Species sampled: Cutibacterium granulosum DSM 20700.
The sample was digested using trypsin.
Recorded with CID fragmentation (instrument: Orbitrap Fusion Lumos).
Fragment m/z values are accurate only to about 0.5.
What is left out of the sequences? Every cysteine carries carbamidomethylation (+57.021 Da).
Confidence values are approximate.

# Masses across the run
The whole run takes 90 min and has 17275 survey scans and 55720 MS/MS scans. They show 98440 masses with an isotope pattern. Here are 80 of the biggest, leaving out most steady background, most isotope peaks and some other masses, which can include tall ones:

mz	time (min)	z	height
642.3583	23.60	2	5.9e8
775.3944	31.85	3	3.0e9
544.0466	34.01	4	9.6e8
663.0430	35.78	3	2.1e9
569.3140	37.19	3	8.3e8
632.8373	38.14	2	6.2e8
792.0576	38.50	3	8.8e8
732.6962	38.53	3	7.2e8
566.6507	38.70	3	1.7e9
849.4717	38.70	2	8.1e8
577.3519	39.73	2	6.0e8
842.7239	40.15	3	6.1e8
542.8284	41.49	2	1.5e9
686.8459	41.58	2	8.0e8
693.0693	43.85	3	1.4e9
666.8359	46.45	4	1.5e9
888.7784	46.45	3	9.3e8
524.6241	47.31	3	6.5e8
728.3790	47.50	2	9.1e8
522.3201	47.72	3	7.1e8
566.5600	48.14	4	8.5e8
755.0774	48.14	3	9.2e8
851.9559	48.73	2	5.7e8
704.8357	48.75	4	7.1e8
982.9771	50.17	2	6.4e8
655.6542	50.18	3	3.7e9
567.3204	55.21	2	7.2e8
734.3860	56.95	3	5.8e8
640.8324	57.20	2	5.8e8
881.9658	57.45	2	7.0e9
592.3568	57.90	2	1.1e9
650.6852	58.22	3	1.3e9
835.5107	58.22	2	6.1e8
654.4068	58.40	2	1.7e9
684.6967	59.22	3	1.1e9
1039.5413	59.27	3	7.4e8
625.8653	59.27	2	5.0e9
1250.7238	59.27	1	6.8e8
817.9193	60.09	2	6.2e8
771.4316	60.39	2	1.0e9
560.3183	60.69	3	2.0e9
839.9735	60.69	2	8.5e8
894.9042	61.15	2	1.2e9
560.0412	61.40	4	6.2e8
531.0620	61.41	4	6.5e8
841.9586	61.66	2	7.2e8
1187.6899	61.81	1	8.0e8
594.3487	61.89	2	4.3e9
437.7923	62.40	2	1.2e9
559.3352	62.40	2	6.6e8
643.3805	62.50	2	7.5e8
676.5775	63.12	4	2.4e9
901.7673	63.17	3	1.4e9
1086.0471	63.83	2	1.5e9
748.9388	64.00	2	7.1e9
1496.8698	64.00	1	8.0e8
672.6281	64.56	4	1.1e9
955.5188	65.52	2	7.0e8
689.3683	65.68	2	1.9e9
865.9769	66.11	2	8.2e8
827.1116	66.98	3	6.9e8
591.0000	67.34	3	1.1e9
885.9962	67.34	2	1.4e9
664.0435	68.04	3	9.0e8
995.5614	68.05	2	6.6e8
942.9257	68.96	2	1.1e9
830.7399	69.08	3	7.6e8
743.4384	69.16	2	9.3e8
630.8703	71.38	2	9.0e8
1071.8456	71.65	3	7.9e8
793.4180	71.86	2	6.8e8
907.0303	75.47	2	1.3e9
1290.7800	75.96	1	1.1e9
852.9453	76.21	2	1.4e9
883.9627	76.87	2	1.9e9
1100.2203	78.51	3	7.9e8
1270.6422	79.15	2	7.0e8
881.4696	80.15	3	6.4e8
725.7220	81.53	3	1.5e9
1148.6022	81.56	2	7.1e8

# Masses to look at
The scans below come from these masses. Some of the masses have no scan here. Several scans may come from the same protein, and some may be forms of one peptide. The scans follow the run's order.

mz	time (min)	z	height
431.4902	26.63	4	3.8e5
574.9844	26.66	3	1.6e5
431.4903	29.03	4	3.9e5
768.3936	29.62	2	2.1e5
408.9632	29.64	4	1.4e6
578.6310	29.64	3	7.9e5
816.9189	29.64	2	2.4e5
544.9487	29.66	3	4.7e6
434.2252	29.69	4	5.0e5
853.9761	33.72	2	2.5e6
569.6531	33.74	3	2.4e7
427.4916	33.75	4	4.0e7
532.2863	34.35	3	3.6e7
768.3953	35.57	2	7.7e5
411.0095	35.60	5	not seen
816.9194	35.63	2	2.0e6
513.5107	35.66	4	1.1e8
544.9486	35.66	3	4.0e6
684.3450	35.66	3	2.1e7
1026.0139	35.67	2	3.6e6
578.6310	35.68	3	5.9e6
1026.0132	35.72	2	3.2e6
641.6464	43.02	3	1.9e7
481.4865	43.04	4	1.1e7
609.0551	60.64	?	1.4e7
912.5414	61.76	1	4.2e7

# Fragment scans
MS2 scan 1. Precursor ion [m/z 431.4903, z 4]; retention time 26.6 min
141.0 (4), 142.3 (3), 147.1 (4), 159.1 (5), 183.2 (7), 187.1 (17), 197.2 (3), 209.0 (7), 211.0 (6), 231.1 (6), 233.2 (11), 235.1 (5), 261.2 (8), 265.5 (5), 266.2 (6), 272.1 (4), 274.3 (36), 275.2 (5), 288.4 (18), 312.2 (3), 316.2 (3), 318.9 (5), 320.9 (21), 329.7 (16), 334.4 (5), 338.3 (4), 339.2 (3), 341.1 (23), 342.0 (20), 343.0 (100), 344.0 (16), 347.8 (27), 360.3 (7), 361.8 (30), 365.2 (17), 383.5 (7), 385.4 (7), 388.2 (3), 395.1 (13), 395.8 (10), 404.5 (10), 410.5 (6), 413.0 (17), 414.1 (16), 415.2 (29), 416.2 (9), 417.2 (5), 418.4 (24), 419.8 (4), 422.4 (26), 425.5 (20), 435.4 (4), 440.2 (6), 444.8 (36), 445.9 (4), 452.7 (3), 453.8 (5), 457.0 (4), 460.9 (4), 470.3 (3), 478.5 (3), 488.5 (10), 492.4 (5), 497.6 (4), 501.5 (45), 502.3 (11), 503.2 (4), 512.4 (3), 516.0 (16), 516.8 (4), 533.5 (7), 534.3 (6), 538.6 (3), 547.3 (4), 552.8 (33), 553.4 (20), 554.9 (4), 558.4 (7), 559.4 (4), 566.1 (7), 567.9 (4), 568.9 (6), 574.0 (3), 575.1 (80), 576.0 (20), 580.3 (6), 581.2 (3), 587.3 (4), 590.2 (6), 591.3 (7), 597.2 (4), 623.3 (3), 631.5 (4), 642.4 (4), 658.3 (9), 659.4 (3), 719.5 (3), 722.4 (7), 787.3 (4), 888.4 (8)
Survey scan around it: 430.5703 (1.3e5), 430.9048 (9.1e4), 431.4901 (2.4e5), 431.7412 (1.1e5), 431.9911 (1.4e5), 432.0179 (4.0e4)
Peak annotations: y1 +K at 147.1 | y3 +GH at 341.1 | y4 +V at 440.2 | y5 +M[+15.9949] at 587.3 | y6 +A at 658.3 | y6^2+ at 329.7 | y7 +E at 787.3 | y8 +T at 888.4 | y8^2+ at 444.8 | y9^2+ +I at 501.5 | b3 +KHV at 365.2 | b5^2+ +PI at 288.4 | b6 +F at 722.4 | b6^2+ at 361.8 | b7^2+ +I at 418.4 | y10^2+ or b5 at 575.1 | y6 13C at 659.4
Peptide: KHVPIFITEAM[+15.9949]VGHK - confident
Source protein: Small ribosomal subunit protein uS19 (rpsS, U1GDL4)

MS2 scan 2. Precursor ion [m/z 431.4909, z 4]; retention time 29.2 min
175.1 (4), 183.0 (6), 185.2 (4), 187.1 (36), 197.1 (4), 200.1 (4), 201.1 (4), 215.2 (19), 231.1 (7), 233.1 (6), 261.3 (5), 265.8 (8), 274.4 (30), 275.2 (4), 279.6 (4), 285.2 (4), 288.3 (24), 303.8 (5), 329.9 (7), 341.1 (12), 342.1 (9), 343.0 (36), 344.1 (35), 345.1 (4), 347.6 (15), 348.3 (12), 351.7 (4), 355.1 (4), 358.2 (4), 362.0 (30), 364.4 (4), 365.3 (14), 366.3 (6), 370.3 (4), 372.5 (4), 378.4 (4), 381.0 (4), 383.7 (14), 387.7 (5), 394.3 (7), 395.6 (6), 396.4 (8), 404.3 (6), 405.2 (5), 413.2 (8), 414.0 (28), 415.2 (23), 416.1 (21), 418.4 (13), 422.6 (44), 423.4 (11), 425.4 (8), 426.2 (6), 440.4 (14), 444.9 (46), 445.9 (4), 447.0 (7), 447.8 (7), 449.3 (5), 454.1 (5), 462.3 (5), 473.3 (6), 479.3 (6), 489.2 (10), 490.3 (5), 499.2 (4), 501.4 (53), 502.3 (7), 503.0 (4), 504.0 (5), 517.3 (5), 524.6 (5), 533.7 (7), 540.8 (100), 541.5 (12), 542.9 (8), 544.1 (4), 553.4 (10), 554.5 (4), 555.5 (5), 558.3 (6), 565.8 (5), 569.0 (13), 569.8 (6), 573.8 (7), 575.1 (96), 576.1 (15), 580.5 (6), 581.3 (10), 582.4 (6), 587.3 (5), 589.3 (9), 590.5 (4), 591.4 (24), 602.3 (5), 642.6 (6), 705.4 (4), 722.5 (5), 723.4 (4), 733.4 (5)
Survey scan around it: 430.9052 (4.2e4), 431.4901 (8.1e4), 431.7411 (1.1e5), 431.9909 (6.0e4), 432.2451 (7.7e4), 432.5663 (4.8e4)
Same precursor as scan 1, but 3 min later. The peaks in common include scan 1's b6, b6^2+, b7^2+, y3, y4, y5, y8^2+ and y9^2+.
Peak annotations: y3 +GHK at 341.1 | y4 +V at 440.4 | y5 +M[+15.9949] at 587.3 | y8^2+ +TEA at 444.9 | y9^2+ +I at 501.4 | y10^2+ +F at 575.1 | y10^3+ at 383.7 | b3 +KHV at 365.3 | b4 +P at 462.3 | b5^2+ +I at 288.3 | b6 +F at 722.5 | b6^2+ at 362.0 | b7^2+ +I at 418.4 | b10^2+ +TEA at 569.0
Peptide: KHVPIFITEAM[+15.9949]VGHK - confident
Source protein: Small ribosomal subunit protein uS19 (rpsS, U1GDL4)

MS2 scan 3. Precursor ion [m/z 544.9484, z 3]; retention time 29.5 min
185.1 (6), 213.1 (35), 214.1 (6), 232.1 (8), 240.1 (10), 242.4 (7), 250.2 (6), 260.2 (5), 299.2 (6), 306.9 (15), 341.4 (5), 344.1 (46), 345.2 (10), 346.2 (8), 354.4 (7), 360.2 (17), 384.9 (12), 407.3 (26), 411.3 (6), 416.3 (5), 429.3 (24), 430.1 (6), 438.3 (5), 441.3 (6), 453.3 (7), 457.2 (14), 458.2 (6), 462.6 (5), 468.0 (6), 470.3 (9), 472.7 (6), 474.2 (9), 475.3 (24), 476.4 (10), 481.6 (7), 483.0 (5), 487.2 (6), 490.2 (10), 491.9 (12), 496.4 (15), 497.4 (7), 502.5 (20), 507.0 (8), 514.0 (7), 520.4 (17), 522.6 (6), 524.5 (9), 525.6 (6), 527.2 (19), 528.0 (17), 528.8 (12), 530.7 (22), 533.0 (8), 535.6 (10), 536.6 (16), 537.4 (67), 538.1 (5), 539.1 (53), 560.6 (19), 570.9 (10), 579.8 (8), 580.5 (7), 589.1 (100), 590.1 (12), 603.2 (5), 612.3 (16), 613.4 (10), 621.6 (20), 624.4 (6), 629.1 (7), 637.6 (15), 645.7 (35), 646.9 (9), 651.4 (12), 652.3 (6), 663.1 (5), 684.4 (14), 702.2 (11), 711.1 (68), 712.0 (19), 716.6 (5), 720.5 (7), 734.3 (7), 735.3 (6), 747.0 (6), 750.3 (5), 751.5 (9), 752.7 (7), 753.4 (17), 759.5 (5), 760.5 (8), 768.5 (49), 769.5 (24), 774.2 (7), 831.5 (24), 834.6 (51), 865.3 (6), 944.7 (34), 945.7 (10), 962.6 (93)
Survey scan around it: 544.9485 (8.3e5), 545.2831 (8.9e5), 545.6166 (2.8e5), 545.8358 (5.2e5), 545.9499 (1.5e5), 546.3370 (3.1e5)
Peak annotations: y3 +GRK at 360.2 | y4 +D at 475.3 | y5 +H at 612.3 | y7^2+ +GV at 384.9 | y8^2+ +I at 441.3 | y9^2+ +T at 491.9 | y10^2+ +H at 560.6 | y11^2+ +G at 589.1 | y12^2+ +I at 645.7 | y13^2+ +M at 711.1 | y14^2+ +D at 768.5 | b2 +PD at 213.1 | b3 +M at 344.1 | b4 +I at 457.2 | b6 +GH at 651.4 | b8 +TI at 865.3 | b12^2+ at 637.6 | b7-H2O at 734.3 | b11-H2O^2+ at 570.9 | a2 at 185.1 | b11^2+ or y11-H2O^2+ at 579.8 | prec-H2O^3+ at 539.1 | y4 13C at 476.4 | b6 13C at 652.3
Peptide: PDMIGHTIGVHDGRK - confident
Source protein: Small ribosomal subunit protein uS19 (rpsS, U1GDL4)

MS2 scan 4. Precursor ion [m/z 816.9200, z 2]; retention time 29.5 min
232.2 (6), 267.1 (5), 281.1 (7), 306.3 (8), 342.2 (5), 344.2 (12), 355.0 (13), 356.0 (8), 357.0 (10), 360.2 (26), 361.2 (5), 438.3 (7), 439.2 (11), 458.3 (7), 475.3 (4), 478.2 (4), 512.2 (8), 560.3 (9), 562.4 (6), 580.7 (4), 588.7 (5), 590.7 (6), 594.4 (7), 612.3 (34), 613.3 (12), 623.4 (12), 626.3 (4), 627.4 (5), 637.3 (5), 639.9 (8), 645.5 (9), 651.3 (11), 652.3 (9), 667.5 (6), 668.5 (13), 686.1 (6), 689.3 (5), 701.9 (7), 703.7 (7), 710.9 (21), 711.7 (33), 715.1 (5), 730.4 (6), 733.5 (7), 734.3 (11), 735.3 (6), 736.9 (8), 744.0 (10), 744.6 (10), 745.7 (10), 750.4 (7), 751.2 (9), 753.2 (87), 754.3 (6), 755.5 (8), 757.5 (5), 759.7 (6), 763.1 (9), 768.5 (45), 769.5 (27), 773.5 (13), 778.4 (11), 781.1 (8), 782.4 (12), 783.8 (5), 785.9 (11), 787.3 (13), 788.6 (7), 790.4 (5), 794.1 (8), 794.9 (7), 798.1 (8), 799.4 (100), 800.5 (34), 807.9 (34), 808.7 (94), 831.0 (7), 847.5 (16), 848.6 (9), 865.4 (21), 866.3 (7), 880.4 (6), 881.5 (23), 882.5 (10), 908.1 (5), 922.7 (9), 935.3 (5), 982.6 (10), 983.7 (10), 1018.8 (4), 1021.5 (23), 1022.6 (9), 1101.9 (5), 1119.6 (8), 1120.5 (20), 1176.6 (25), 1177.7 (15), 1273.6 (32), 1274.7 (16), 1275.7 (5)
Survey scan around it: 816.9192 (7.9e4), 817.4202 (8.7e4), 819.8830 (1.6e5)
The same neutral mass as scan 3, in a different charge state and at about the same time. The peaks in common include that scan's b6, b8, y3, y4, y5, y10^2+, y12^2+ and y13^2+.
Peak annotations: y3 +GRK at 360.2 | y4 +D at 475.3 | y5 +H at 612.3 | y7 +GV at 768.5 | y8 +I at 881.5 | y9 +T at 982.6 | y10 +H at 1119.6 | y10^2+ at 560.3 | y11 +G at 1176.6 | y12^2+ +I at 645.5 | y13^2+ +M at 710.9 | b3 +PDM at 344.2 | b6 +IGH at 651.3 | b8 +TI at 865.4 | b10 +GV at 1021.5 | b12 +HD at 1273.6 | b14^2+ +GR at 744.0 | y3-H2O at 342.2 | y4-NH3 at 458.3 | y7-H2O at 750.4 | b4-H2O at 439.2 | b7-H2O at 734.3 | b8-H2O at 847.5 | a6 at 623.4 | prec-H2O^2+ at 807.9 | y3 13C at 361.2 | y5 13C at 613.3 | b7-H2O 13C at 735.3 | y7 13C at 769.5 | b8-H2O 13C at 848.6 | b8 13C at 866.3 | y8 13C at 882.5 | b10 13C at 1022.6 | y11 13C at 1177.7 | b12 13C at 1274.7
Peptide: PDMIGHTIGVHDGRK - confident
Source protein: Small ribosomal subunit protein uS19 (rpsS, U1GDL4)

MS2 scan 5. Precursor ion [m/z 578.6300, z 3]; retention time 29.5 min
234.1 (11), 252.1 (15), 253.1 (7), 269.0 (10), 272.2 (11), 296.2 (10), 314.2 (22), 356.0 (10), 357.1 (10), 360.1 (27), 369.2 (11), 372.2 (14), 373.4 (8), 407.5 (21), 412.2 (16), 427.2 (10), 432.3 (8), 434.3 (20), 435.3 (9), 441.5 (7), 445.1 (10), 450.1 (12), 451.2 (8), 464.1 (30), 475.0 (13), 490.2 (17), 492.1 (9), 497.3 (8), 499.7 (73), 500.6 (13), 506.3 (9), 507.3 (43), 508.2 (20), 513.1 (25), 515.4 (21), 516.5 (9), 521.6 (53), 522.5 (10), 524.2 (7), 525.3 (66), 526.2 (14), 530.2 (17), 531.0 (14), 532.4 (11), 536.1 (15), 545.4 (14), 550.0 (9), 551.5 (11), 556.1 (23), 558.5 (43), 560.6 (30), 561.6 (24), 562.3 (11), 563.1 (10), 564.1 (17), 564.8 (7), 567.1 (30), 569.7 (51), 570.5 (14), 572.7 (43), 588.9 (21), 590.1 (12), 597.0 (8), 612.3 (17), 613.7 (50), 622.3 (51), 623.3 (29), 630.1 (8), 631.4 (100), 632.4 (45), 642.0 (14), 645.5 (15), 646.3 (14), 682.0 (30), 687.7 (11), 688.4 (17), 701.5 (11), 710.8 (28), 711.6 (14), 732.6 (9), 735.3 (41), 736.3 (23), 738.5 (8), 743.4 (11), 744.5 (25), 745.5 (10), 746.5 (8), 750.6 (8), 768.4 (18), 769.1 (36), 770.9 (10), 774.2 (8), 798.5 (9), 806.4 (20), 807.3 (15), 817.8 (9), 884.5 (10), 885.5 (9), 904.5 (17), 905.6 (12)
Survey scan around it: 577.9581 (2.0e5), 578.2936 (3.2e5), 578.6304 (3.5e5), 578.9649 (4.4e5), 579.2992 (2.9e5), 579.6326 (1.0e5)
Compared with scan 4, this peptide measures about 101.04 Da heavier. The two peak together, so the shorter may have broken off the longer in the ion source. Recurring here: scan 4's y3, y5, y10^2+ and y12^2+. Shifted by that mass: scan 4's b3 to 445.1 (b4 here).
Peak annotations: y3 +GRK at 360.1 | y5 +HD at 612.3 | y8^2+ +IGV at 441.5 | y9^2+ +T at 492.1 | y10^2+ +H at 560.6 | y11^2+ +G at 588.9 | y12^2+ +I at 645.5 | b3 +TPD at 314.2 | b4 +M at 445.1 | b5 +I at 558.5 | y7-H2O at 750.6 | b8^2+ or b4-H2O at 427.2 | y7 or y14^2+ at 768.4 | prec-H2O^3+ at 572.7
Peptide: TPDMIGHTIGVHDGRK - confident
Source protein: Small ribosomal subunit protein uS19 (rpsS, U1GDL4)

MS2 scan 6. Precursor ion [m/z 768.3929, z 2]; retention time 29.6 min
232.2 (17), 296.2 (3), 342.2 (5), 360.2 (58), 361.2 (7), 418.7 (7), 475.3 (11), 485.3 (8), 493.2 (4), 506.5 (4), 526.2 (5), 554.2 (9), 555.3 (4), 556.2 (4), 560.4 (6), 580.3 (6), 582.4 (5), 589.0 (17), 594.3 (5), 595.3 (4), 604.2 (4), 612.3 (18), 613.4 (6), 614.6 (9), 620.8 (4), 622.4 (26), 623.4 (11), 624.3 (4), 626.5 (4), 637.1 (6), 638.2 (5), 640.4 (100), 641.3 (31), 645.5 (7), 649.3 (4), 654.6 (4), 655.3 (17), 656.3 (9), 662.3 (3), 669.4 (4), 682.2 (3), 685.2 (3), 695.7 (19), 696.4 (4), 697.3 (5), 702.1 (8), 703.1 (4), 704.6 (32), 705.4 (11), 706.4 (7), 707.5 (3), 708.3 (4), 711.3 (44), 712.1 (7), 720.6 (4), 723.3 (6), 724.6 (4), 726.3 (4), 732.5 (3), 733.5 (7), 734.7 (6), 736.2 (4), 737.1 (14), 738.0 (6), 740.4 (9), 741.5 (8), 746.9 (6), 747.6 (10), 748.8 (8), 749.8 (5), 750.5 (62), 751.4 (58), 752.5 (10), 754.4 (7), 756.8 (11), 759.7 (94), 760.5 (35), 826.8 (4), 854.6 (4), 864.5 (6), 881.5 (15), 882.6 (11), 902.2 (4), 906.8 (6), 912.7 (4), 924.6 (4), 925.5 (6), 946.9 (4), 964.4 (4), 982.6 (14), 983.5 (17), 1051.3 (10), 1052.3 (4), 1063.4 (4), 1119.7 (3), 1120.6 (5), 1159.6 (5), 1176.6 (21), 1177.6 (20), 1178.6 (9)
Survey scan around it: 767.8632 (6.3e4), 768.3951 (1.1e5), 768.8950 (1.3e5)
Compared with scan 3, this peptide measures about 97.05 Da lighter. Shared peaks include that scan's y3, y4 and y5. Moved by the same mass: that scan's b6 to 554.2 (b5 here).
Peak annotations: y3 +GRK at 360.2 | y4 +D at 475.3 | y5 +H at 612.3 | y6 +V at 711.3 | y8 +IG at 881.5 | y9 +T at 982.6 | y10 +H at 1119.7 | b5 at 554.2 | b6 +T at 655.3 | b9 +IGV at 924.6 | y5-H2O at 594.3 | y8-NH3 at 864.5 | y13-H2O^2+ at 702.1 | a5 at 526.2 | a7 at 740.4 | y11^2+ or b11^2+ at 589.0 | y11 or b11 at 1176.6 | prec-H2O^2+ at 759.7 | y3 13C at 361.2 | b5 13C at 555.3 | y5 13C at 613.4 | b6 13C at 656.3 | y6 13C at 712.1
Peptide: DMIGHTIGVHDGRK - confident
Source protein: Small ribosomal subunit protein uS19 (rpsS, U1GDL4)

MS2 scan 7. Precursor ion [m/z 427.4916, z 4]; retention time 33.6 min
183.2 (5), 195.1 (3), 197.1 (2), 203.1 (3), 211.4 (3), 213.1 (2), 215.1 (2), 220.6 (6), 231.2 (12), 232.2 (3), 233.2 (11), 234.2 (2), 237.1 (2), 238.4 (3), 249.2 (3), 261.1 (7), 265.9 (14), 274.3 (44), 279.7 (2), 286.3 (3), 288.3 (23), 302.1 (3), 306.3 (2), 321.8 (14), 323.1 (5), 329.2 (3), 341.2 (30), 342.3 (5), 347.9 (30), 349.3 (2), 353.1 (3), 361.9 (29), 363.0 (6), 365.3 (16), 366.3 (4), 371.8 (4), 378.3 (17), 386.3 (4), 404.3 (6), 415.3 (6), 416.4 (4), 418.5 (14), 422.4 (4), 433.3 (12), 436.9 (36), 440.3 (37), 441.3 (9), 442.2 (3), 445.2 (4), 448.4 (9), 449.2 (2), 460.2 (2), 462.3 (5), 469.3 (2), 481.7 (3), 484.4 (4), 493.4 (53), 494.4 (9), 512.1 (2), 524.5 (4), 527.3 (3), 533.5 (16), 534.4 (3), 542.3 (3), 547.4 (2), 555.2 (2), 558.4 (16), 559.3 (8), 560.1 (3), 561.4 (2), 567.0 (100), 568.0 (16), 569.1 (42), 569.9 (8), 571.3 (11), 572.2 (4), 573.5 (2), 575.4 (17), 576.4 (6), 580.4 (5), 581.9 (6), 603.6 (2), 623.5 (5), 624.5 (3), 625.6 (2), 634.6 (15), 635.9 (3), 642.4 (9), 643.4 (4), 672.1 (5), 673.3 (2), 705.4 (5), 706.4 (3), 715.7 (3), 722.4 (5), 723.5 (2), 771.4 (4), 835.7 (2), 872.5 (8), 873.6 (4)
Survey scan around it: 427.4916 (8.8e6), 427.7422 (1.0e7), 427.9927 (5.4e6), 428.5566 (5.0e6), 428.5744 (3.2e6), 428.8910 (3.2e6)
Against scan 1, this peptide measures about 15.99 Da lighter. Recurring here: scan 1's b3, b5^2+, b6, b6^2+, b7^2+, y3 and y4. Shifted by that mass, divided by the ion's charge: scan 1's y5 to 571.3, y6 to 642.4, y6^2+ to 321.8, y7 to 771.4, y8 to 872.5.
Peak annotations: y3 +GHK at 341.2 | y4 +V at 440.3 | y5 +M at 571.3 | y6 +A at 642.4 | y6^2+ at 321.8 | y7 +E at 771.4 | y8 +T at 872.5 | y8^2+ at 436.9 | y9^2+ +I at 493.4 | y10^2+ +F at 567.0 | y12^3+ +PI at 448.4 | b3 +KHV at 365.3 | b4 +P at 462.3 | b5 +I at 575.4 | b5^2+ at 288.3 | b6 +F at 722.4 | b6^2+ at 361.9 | b7^2+ +I at 418.5 | b9^2+ +TE at 533.5 | b10^2+ +A at 569.1 | b11^2+ +M at 634.6 | b2-NH3 at 249.2 | b3 13C at 366.3 | y4 13C at 441.3 | y5 13C at 572.2 | b5 13C at 576.4 | y6 13C at 643.4 | b6 13C at 723.5 | y8 13C at 873.6
Peptide: KHVPIFITEAMVGHK - confident
Source protein: Small ribosomal subunit protein uS19 (rpsS, U1GDL4)

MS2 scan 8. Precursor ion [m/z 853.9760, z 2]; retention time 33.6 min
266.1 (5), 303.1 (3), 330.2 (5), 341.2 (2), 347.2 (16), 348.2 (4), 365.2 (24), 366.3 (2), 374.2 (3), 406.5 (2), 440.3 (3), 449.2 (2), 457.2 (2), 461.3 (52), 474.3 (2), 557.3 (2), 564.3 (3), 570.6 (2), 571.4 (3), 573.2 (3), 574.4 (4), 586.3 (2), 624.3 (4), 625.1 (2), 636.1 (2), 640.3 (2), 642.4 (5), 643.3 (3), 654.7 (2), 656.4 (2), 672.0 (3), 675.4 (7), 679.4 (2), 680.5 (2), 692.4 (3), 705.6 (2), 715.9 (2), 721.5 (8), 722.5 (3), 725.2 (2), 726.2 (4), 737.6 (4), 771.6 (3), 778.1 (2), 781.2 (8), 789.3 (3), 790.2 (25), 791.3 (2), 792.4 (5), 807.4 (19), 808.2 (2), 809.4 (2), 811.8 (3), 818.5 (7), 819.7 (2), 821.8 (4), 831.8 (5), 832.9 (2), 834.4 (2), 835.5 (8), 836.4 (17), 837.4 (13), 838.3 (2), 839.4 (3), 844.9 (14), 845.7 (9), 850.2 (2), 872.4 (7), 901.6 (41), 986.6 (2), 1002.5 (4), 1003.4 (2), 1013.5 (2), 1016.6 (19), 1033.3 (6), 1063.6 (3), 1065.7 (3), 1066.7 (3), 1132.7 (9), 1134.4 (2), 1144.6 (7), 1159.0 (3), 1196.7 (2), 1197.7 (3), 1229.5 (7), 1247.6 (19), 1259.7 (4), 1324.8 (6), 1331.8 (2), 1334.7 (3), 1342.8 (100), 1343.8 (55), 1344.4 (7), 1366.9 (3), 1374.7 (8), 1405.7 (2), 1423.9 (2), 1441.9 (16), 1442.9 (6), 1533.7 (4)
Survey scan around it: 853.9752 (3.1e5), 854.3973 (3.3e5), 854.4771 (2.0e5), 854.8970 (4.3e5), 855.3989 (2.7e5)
The same neutral mass as scan 7, at another charge and at about the same time. The peaks in common include scan 7's b3, y3, y4, y5, y6 and y8.
Peak annotations: y3 +GHK at 341.2 | y4 +V at 440.3 | y5 +M at 571.4 | y6 +A at 642.4 | y8 +TE at 872.4 | y10 +FI at 1132.7 | y12 +PI at 1342.8 | y13 +V at 1441.9 | y13^2+ at 721.5 | y14^2+ +H at 790.2 | b3 +KHV at 365.2 | b7 at 835.5 | b9 +TE at 1065.7 | b12 +AMV at 1366.9 | y6-H2O at 624.3 | y12-H2O at 1324.8 | b3-H2O at 347.2 | b5-H2O at 557.3 | b7-NH3 at 818.5 | prec-H2O^2+ at 844.9 | b3 13C at 366.3 | b7-NH3 13C at 819.7 | y12 13C at 1343.8 | y13 13C at 1442.9
Peptide: KHVPIFITEAMVGHK - confident
Source protein: Small ribosomal subunit protein uS19 (rpsS, U1GDL4)

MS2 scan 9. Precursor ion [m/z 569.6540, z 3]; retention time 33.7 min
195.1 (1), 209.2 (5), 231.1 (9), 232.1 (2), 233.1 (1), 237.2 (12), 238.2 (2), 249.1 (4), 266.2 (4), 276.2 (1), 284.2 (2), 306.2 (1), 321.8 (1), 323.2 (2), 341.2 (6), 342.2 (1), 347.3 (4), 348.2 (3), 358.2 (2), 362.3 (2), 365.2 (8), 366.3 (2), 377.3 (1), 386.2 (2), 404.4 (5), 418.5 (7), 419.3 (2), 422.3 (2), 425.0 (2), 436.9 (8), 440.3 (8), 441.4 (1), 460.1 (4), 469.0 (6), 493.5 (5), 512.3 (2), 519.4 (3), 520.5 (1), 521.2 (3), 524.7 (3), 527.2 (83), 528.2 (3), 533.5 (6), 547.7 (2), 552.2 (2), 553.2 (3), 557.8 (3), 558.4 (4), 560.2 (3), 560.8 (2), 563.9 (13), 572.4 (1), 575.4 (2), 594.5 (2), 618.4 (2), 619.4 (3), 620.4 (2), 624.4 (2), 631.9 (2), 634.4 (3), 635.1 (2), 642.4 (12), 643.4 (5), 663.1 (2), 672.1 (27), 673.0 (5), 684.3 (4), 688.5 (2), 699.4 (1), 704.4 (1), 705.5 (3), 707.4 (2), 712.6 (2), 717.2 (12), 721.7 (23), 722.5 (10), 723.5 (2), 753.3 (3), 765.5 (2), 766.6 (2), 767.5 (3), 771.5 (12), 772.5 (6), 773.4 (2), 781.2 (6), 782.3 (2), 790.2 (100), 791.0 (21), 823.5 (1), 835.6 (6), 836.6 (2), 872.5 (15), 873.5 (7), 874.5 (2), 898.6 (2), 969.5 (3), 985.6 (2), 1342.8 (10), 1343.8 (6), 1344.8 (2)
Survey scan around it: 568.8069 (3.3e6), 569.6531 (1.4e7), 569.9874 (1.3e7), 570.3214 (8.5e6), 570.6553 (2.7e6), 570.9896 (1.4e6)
Same neutral mass as scan 8, at another charge and at about the same time. The peaks in common include that scan's b7, y3, y4, y6, y8, y12, y13^2+ and y14^2+.
Peak annotations: y3 +GHK at 341.2 | y4 +V at 440.3 | y6 +AM at 642.4 | y7 +E at 771.5 | y8 +T at 872.5 | y8^2+ at 436.9 | y9 +I at 985.6 | y9^2+ at 493.5 | y12 +PIF at 1342.8 | y12^2+ at 672.1 | y13^2+ +V at 721.7 | y14^2+ +H at 790.2 | y14^3+ at 527.2 | b3 +KHV at 365.2 | b7 at 835.6 | b7^2+ at 418.5 | b8^2+ +T at 469.0 | b9^2+ +E at 533.5 | b11^2+ +AM at 634.4 | y3-H2O at 323.2 | b2-NH3 at 249.1 | b3-H2O at 347.3 | b6-NH3 at 705.5 | prec-H2O^3+ at 563.9 | b3 13C at 366.3 | y4 13C at 441.4 | y6 13C at 643.4 | y7 13C at 772.5 | b7 13C at 836.6 | y8 13C at 873.5 | y12 13C at 1343.8
Peptide: KHVPIFITEAMVGHK - confident
Source protein: Small ribosomal subunit protein uS19 (rpsS, U1GDL4)

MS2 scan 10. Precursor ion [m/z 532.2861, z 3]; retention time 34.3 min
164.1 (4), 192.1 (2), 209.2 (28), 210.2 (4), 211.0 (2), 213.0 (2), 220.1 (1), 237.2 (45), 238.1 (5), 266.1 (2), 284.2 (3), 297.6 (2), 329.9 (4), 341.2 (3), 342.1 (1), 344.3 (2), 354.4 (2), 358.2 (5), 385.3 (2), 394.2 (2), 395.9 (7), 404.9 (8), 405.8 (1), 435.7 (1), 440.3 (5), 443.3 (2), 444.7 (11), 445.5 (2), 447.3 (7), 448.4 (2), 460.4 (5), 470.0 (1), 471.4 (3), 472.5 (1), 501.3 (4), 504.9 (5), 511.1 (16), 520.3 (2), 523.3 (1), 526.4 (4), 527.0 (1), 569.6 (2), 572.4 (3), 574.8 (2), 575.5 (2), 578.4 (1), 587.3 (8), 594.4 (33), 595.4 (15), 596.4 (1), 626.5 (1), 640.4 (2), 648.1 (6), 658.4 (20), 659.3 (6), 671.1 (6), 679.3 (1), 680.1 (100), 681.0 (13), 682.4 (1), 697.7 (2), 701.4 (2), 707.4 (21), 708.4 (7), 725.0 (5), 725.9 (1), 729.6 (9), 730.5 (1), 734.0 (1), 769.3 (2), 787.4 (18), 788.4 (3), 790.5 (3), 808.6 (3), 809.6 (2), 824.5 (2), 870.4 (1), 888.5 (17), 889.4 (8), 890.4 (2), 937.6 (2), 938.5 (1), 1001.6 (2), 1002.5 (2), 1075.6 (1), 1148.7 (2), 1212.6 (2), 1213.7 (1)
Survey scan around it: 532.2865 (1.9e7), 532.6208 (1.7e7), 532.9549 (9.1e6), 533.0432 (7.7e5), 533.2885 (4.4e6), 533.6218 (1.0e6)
Relative to scan 1, the neutral mass is about 128.10 Da lighter. Shared peaks include that scan's y4, y5, y6, y6^2+, y7, y8, y8^2+ and y9^2+. Shifted by that mass, divided by the ion's charge: scan 1's b3 to 237.2 (b2 here), b6 to 594.4 (b5 here), b7^2+ to 354.4 (b6^2+ here).
Peak annotations: y2 +HK at 284.2 | y3 +G at 341.2 | y4 +V at 440.3 | y5 +M[+15.9949] at 587.3 | y6 +A at 658.4 | y6^2+ at 329.9 | y7 +E at 787.4 | y8 +T at 888.5 | y8^2+ at 444.7 | y9^2+ +I at 501.3 | y10 +F at 1148.7 | y10^2+ at 574.8 | y12^2+ +PI at 680.1 | y13^2+ +V at 729.6 | b2 +HV at 237.2 | b4 +PI at 447.3 | b5 +F at 594.4 | b6 +I at 707.4 | b6^2+ at 354.4 | b7 +T at 808.6 | b7^2+ at 404.9 | b8 +E at 937.6 | b9^2+ +A at 504.9 | b13^2+ at 725.0 | b7-H2O at 790.5 | b8-H2O^2+ at 460.4 | a2 at 209.2 | b4 13C at 448.4 | b5 13C at 595.4 | y6 13C at 659.3 | b6 13C at 708.4 | y7 13C at 788.4 | y8 13C at 889.4 | b8 13C at 938.5
Peptide: HVPIFITEAM[+15.9949]VGHK - confident
Source protein: Small ribosomal subunit protein uS19 (rpsS, U1GDL4)

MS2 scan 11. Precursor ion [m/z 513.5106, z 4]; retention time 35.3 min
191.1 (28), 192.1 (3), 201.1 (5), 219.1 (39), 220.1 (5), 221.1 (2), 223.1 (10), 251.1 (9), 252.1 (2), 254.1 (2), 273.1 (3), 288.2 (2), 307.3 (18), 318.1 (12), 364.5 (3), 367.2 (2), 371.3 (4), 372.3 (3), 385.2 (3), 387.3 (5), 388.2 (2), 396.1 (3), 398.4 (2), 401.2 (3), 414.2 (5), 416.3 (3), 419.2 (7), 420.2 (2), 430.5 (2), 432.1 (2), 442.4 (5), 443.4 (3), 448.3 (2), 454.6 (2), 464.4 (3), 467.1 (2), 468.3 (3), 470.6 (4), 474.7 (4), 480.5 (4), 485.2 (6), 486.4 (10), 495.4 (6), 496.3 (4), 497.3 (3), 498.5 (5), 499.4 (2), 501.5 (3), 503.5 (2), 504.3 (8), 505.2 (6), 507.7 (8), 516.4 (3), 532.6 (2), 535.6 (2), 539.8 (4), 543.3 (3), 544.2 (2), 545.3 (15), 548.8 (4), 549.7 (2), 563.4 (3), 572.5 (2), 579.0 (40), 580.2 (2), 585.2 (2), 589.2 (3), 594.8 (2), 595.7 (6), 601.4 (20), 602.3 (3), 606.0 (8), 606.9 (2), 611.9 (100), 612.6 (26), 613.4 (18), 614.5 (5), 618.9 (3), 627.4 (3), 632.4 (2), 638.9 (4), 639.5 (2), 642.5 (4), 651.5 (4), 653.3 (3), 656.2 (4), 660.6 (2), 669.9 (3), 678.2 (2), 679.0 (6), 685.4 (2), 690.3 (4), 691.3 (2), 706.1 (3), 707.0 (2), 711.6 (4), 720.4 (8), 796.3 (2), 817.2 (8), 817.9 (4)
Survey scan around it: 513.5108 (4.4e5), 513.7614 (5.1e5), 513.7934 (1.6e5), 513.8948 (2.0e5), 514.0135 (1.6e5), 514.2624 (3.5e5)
Peak annotations: y15^3+ at 545.3 | y16^3+ +T at 579.0 | y17^3+ +V at 611.9 | b2 +SM at 219.1 | b3 +V at 318.1 | b4 +T at 419.2 | b14^2+ at 720.4 | a2 at 191.1 | b4 13C at 420.2
Peptide: SMVTPDMIGHTIGVHDGRK - fairly confident
Source protein: Small ribosomal subunit protein uS19 (rpsS, U1GDL4)

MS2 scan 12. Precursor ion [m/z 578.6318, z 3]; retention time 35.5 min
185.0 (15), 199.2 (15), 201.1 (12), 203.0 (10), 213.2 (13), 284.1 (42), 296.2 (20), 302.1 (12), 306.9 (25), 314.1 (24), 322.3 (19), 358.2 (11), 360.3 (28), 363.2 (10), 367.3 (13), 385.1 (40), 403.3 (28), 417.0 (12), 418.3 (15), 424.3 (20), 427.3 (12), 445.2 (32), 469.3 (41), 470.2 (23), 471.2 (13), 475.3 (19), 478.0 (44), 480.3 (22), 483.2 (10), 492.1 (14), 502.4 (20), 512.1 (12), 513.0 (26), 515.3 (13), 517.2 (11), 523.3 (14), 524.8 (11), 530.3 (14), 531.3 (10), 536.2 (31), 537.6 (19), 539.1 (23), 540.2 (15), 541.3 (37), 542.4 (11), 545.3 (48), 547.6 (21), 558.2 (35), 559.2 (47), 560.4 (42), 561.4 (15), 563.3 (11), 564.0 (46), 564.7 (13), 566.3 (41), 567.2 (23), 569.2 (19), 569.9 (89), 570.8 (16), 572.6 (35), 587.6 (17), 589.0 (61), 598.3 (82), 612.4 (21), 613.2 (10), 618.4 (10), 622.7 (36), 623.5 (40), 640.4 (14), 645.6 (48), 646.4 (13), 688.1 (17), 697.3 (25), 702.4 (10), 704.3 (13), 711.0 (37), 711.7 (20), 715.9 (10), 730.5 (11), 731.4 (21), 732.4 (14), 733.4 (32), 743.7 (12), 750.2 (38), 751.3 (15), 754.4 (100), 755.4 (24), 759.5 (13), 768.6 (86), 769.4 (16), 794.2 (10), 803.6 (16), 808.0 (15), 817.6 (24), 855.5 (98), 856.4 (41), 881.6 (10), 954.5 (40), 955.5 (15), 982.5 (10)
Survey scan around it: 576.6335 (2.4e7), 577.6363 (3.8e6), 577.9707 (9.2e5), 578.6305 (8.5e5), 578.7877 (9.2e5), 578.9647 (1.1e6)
Same precursor as scan 5, but 6 min later. Shared peaks include scan 5's b3, b4, b5, y3, y5, y11^2+ and y12^2+.
Peak annotations: y3 +GRK at 360.3 | y4 +D at 475.3 | y5 +H at 612.4 | y8 +IGV at 881.6 | y9 +T at 982.5 | y11^2+ +GH at 589.0 | y12^2+ +I at 645.6 | y13^2+ +M at 711.0 | y15^3+ +PD at 545.3 | b2 +TP at 199.2 | b3 +D at 314.1 | b4 +M at 445.2 | b5 +I at 558.2 | b10^2+ at 512.1 | b13^2+ +VHD at 688.1 | b14^3+ +G at 478.0 | b8^2+ or b4-H2O at 427.3 | y14^2+ or y7 at 768.6 | prec-H2O^3+ at 572.6
Peptide: TPDMIGHTIGVHDGRK - confident
Source protein: Small ribosomal subunit protein uS19 (rpsS, U1GDL4)

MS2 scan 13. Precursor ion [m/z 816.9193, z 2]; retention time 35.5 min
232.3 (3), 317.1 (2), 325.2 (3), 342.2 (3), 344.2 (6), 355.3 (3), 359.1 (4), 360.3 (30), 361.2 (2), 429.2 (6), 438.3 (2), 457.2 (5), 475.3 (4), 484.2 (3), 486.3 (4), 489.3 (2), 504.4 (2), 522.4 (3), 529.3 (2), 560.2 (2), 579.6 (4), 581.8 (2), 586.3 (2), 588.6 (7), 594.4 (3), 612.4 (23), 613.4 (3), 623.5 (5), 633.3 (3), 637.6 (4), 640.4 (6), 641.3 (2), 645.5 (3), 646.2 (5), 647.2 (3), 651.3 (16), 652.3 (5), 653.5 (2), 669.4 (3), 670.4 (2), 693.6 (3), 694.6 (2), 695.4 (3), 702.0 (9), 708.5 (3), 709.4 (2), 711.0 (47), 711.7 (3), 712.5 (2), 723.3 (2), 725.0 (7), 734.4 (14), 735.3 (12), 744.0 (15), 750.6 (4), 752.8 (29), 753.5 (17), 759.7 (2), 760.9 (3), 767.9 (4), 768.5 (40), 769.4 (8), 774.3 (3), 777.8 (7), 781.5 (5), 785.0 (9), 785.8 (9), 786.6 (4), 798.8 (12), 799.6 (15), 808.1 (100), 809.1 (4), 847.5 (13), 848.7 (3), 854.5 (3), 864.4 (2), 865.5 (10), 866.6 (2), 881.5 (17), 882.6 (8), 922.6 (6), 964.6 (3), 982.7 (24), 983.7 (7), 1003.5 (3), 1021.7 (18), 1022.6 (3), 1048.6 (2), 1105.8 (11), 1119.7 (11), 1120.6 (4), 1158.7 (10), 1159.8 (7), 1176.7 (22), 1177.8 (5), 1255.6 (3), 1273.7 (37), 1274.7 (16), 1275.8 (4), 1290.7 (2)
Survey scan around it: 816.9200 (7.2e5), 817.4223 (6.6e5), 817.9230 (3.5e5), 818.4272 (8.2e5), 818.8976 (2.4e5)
Same neutral mass as scan 3, in a different charge state, but 6 min later. The peaks in common include scan 3's b3, b4, b6, b8, y3, y4, y5 and y13^2+.
Peak annotations: y3 +GRK at 360.3 | y4 +D at 475.3 | y5 +H at 612.4 | y7 +GV at 768.5 | y8 +I at 881.5 | y9 +T at 982.7 | y10 +H at 1119.7 | y11 +G at 1176.7 | y13^2+ +MI at 711.0 | b3 +PDM at 344.2 | b4 +I at 457.2 | b6 +GH at 651.3 | b8 +TI at 865.5 | b9 +G at 922.6 | b10 +V at 1021.7 | b12 +HD at 1273.7 | b14^2+ +GR at 744.0 | y3-H2O at 342.2 | y5-H2O at 594.4 | y9-H2O at 964.6 | y13-H2O^2+ at 702.0 | b6-H2O at 633.3 | b7-H2O at 734.4 | b8-H2O at 847.5 | b10-H2O at 1003.5 | b12-H2O at 1255.6 | a5 at 486.3 | b11 or y11-H2O at 1158.7 | prec-H2O^2+ at 808.1 | y3 13C at 361.2 | y5 13C at 613.4 | b6 13C at 652.3 | y7 13C at 769.4 | b8-H2O 13C at 848.7 | b8 13C at 866.6 | y8 13C at 882.6 | y9 13C at 983.7 | b10 13C at 1022.6 | y10 13C at 1120.6 | y11 13C at 1177.8 | b12 13C at 1274.7
Peptide: PDMIGHTIGVHDGRK - confident
Source protein: Small ribosomal subunit protein uS19 (rpsS, U1GDL4)

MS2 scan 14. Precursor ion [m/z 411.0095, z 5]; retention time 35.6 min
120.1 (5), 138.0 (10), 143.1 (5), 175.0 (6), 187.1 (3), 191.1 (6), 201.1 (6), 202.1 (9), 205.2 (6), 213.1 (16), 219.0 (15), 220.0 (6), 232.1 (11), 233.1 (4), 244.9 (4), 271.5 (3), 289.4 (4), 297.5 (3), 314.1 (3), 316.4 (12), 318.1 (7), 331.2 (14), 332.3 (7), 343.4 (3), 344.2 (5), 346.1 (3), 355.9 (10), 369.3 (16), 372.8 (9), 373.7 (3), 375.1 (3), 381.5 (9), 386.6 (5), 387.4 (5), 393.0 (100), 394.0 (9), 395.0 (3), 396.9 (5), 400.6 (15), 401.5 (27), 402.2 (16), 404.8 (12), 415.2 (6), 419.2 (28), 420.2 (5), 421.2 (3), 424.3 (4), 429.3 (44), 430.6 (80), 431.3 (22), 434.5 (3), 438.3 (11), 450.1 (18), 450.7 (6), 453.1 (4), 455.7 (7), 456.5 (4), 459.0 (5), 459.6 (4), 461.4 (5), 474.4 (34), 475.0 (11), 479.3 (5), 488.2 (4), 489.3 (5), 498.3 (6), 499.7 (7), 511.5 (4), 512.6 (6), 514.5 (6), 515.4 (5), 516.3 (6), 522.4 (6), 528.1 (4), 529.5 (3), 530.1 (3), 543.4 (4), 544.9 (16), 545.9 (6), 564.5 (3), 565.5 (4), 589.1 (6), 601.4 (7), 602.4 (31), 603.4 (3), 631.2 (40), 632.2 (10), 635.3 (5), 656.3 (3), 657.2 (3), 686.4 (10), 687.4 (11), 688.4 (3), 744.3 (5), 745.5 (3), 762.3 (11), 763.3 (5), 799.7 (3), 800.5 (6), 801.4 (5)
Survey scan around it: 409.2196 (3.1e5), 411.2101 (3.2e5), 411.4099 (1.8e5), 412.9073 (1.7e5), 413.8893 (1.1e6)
The same neutral mass as scan 11, in a different charge state and at about the same time. Shared peaks include scan 11's b2, b3 and b4.
Peak annotations: y11^3+ at 393.0 | y12^3+ +I at 430.6 | y13^3+ +M at 474.4 | b2 +SM at 219.0 | b3 +V at 318.1 | b4 +T at 419.2 | b5 +P at 516.3 | b6 +D at 631.2 | b7 +M at 762.3 | b8^2+ +I at 438.3 | b7-H2O at 744.3 | b4 13C at 420.2 | b6 13C at 632.2 | b7-H2O 13C at 745.5 | b7 13C at 763.3
Peptide: SMVTPDMIGHTIGVHDGRK - confident
Source protein: Small ribosomal subunit protein uS19 (rpsS, U1GDL4)

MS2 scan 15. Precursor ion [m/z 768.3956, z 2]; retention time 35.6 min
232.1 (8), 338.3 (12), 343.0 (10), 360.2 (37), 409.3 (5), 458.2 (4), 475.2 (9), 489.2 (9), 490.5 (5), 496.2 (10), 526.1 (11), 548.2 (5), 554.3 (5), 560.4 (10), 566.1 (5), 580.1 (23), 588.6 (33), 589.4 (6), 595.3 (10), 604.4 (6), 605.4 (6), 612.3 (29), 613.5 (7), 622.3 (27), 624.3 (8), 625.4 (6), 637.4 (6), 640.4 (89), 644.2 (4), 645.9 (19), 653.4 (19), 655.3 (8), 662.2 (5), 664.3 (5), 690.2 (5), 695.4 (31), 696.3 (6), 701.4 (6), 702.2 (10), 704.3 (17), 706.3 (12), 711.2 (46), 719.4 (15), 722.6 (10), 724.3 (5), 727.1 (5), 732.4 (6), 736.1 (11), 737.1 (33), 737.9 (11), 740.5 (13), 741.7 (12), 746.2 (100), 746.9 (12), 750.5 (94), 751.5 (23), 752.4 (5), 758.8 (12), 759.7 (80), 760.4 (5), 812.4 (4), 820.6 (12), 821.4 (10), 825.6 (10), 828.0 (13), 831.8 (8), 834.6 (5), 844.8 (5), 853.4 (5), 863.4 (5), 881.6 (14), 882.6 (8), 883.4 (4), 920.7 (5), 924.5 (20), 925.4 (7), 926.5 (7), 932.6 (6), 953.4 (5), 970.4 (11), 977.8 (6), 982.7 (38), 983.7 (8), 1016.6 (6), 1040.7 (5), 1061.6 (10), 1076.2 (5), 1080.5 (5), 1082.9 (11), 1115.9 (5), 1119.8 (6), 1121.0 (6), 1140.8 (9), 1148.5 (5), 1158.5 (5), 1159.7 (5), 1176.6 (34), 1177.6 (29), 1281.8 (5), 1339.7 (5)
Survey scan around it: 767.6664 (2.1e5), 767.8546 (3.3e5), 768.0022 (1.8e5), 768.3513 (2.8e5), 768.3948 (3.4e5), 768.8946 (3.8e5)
The same precursor as scan 6, but 6 min later. Shared peaks include that scan's b5, b6, b9, y4, y5, y8 and y9.
Peak annotations: y4 at 475.2 | y5 +H at 612.3 | y8 +IGV at 881.6 | y9 +T at 982.7 | y10^2+ +H at 560.4 | b5 at 554.3 | b6 +T at 655.3 | b8 +IG at 825.6 | b9 +V at 924.5 | b10 +H at 1061.6 | b13^2+ +DGR at 695.4 | y4-NH3 at 458.2 | y5-NH3 at 595.3 | b6-H2O at 637.4 | a7 at 740.5 | b3 or y3 at 360.2 | y11^2+ or b11^2+ at 588.6 | y13^2+ or y6 at 711.2 | b7-H2O or y7-H2O at 750.5 | y11 or b11 at 1176.6 | prec-H2O^2+ at 759.7 | y5 13C at 613.5 | y8 13C at 882.6 | b9 13C at 925.4 | y9 13C at 983.7
Peptide: DMIGHTIGVHDGRK - confident
Source protein: Small ribosomal subunit protein uS19 (rpsS, U1GDL4)

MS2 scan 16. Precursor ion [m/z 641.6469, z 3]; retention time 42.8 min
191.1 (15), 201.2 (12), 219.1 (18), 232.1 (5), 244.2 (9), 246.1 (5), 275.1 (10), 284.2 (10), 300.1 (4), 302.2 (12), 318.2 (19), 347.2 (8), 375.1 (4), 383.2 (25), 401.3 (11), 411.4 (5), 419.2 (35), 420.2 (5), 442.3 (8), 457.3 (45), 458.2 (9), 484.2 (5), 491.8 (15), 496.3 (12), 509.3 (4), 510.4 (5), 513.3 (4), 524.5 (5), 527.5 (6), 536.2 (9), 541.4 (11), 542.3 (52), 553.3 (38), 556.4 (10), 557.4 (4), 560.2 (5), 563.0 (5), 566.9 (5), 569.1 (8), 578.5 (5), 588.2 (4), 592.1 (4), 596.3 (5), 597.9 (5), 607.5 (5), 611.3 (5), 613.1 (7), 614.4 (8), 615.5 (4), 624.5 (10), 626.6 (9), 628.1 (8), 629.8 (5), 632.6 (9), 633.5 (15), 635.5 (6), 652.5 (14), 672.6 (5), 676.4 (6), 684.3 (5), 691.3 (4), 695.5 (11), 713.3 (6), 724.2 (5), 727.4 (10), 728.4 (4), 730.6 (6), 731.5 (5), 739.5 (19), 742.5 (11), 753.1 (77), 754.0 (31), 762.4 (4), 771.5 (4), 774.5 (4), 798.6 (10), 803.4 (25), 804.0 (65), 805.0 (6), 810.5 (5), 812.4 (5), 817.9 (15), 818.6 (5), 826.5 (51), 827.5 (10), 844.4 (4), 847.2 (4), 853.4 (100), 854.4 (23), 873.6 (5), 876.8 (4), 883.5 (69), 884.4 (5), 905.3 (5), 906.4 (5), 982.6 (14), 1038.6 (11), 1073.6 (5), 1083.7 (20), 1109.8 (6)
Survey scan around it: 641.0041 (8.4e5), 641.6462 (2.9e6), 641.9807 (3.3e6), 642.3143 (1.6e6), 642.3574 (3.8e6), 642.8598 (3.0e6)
Relative to scan 14, the neutral mass is about 128.09 Da lighter. The peaks in common include scan 14's b2, b3, b4 and b7.
Peak annotations: y2 +GR at 232.1 | y3 +D at 347.2 | y4 +H at 484.2 | y9^2+ at 496.3 | y14^2+ at 753.1 | y15^2+ +T at 803.4 | y15^3+ at 536.2 | y16^2+ +V at 853.4 | y16^3+ at 569.1 | b2 +SM at 219.1 | b3 +V at 318.2 | b4 +T at 419.2 | b7 +PDM at 762.4 | y13-H2O^2+ at 695.5 | b2-H2O at 201.2 | b3-H2O at 300.1 | b4-H2O at 401.3 | b12-H2O^2+ at 633.5 | a2 at 191.1 | b4 13C at 420.2
Peptide: SMVTPDMIGHTIGVHDGR - confident
Source protein: Small ribosomal subunit protein uS19 (rpsS, U1GDL4)

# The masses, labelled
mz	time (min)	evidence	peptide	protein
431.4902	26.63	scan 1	KHVPIFITEAM[+15.9949]VGHK	rpsS
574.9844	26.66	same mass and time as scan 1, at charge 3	KHVPIFITEAM[+15.9949]VGHK	rpsS
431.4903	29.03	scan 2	KHVPIFITEAM[+15.9949]VGHK	rpsS
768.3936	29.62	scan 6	DMIGHTIGVHDGRK	rpsS
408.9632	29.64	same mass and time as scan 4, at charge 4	PDMIGHTIGVHDGRK	rpsS
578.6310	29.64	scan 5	TPDMIGHTIGVHDGRK	rpsS
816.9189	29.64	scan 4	PDMIGHTIGVHDGRK	rpsS
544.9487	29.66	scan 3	PDMIGHTIGVHDGRK	rpsS
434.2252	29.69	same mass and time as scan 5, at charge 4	TPDMIGHTIGVHDGRK	rpsS
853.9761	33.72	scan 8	KHVPIFITEAMVGHK	rpsS
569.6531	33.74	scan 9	KHVPIFITEAMVGHK	rpsS
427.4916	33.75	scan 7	KHVPIFITEAMVGHK	rpsS
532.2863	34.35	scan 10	HVPIFITEAM[+15.9949]VGHK	rpsS
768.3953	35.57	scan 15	DMIGHTIGVHDGRK	rpsS
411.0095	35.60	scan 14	SMVTPDMIGHTIGVHDGRK	rpsS
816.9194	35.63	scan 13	PDMIGHTIGVHDGRK	rpsS
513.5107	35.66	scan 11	SMVTPDMIGHTIGVHDGRK	rpsS
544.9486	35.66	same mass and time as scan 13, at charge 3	PDMIGHTIGVHDGRK	rpsS
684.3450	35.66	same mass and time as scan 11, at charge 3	SMVTPDMIGHTIGVHDGRK	rpsS
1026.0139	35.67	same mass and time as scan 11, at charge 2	SMVTPDMIGHTIGVHDGRK	rpsS
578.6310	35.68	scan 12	TPDMIGHTIGVHDGRK	rpsS
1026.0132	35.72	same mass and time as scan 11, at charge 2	SMVTPDMIGHTIGVHDGRK	rpsS
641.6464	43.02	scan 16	SMVTPDMIGHTIGVHDGR	rpsS
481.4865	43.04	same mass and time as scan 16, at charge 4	SMVTPDMIGHTIGVHDGR	rpsS
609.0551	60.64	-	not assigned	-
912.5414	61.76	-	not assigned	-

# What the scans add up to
- Scans 1, 2, 3, 4, 5, 6, 7, 8, 9, 10, 11, 12, 13, 14, 15 and 16: 7 peptides of Small ribosomal subunit protein uS19 (rpsS, U1GDL4). These scans cover residues 38-70 of its 93 residues.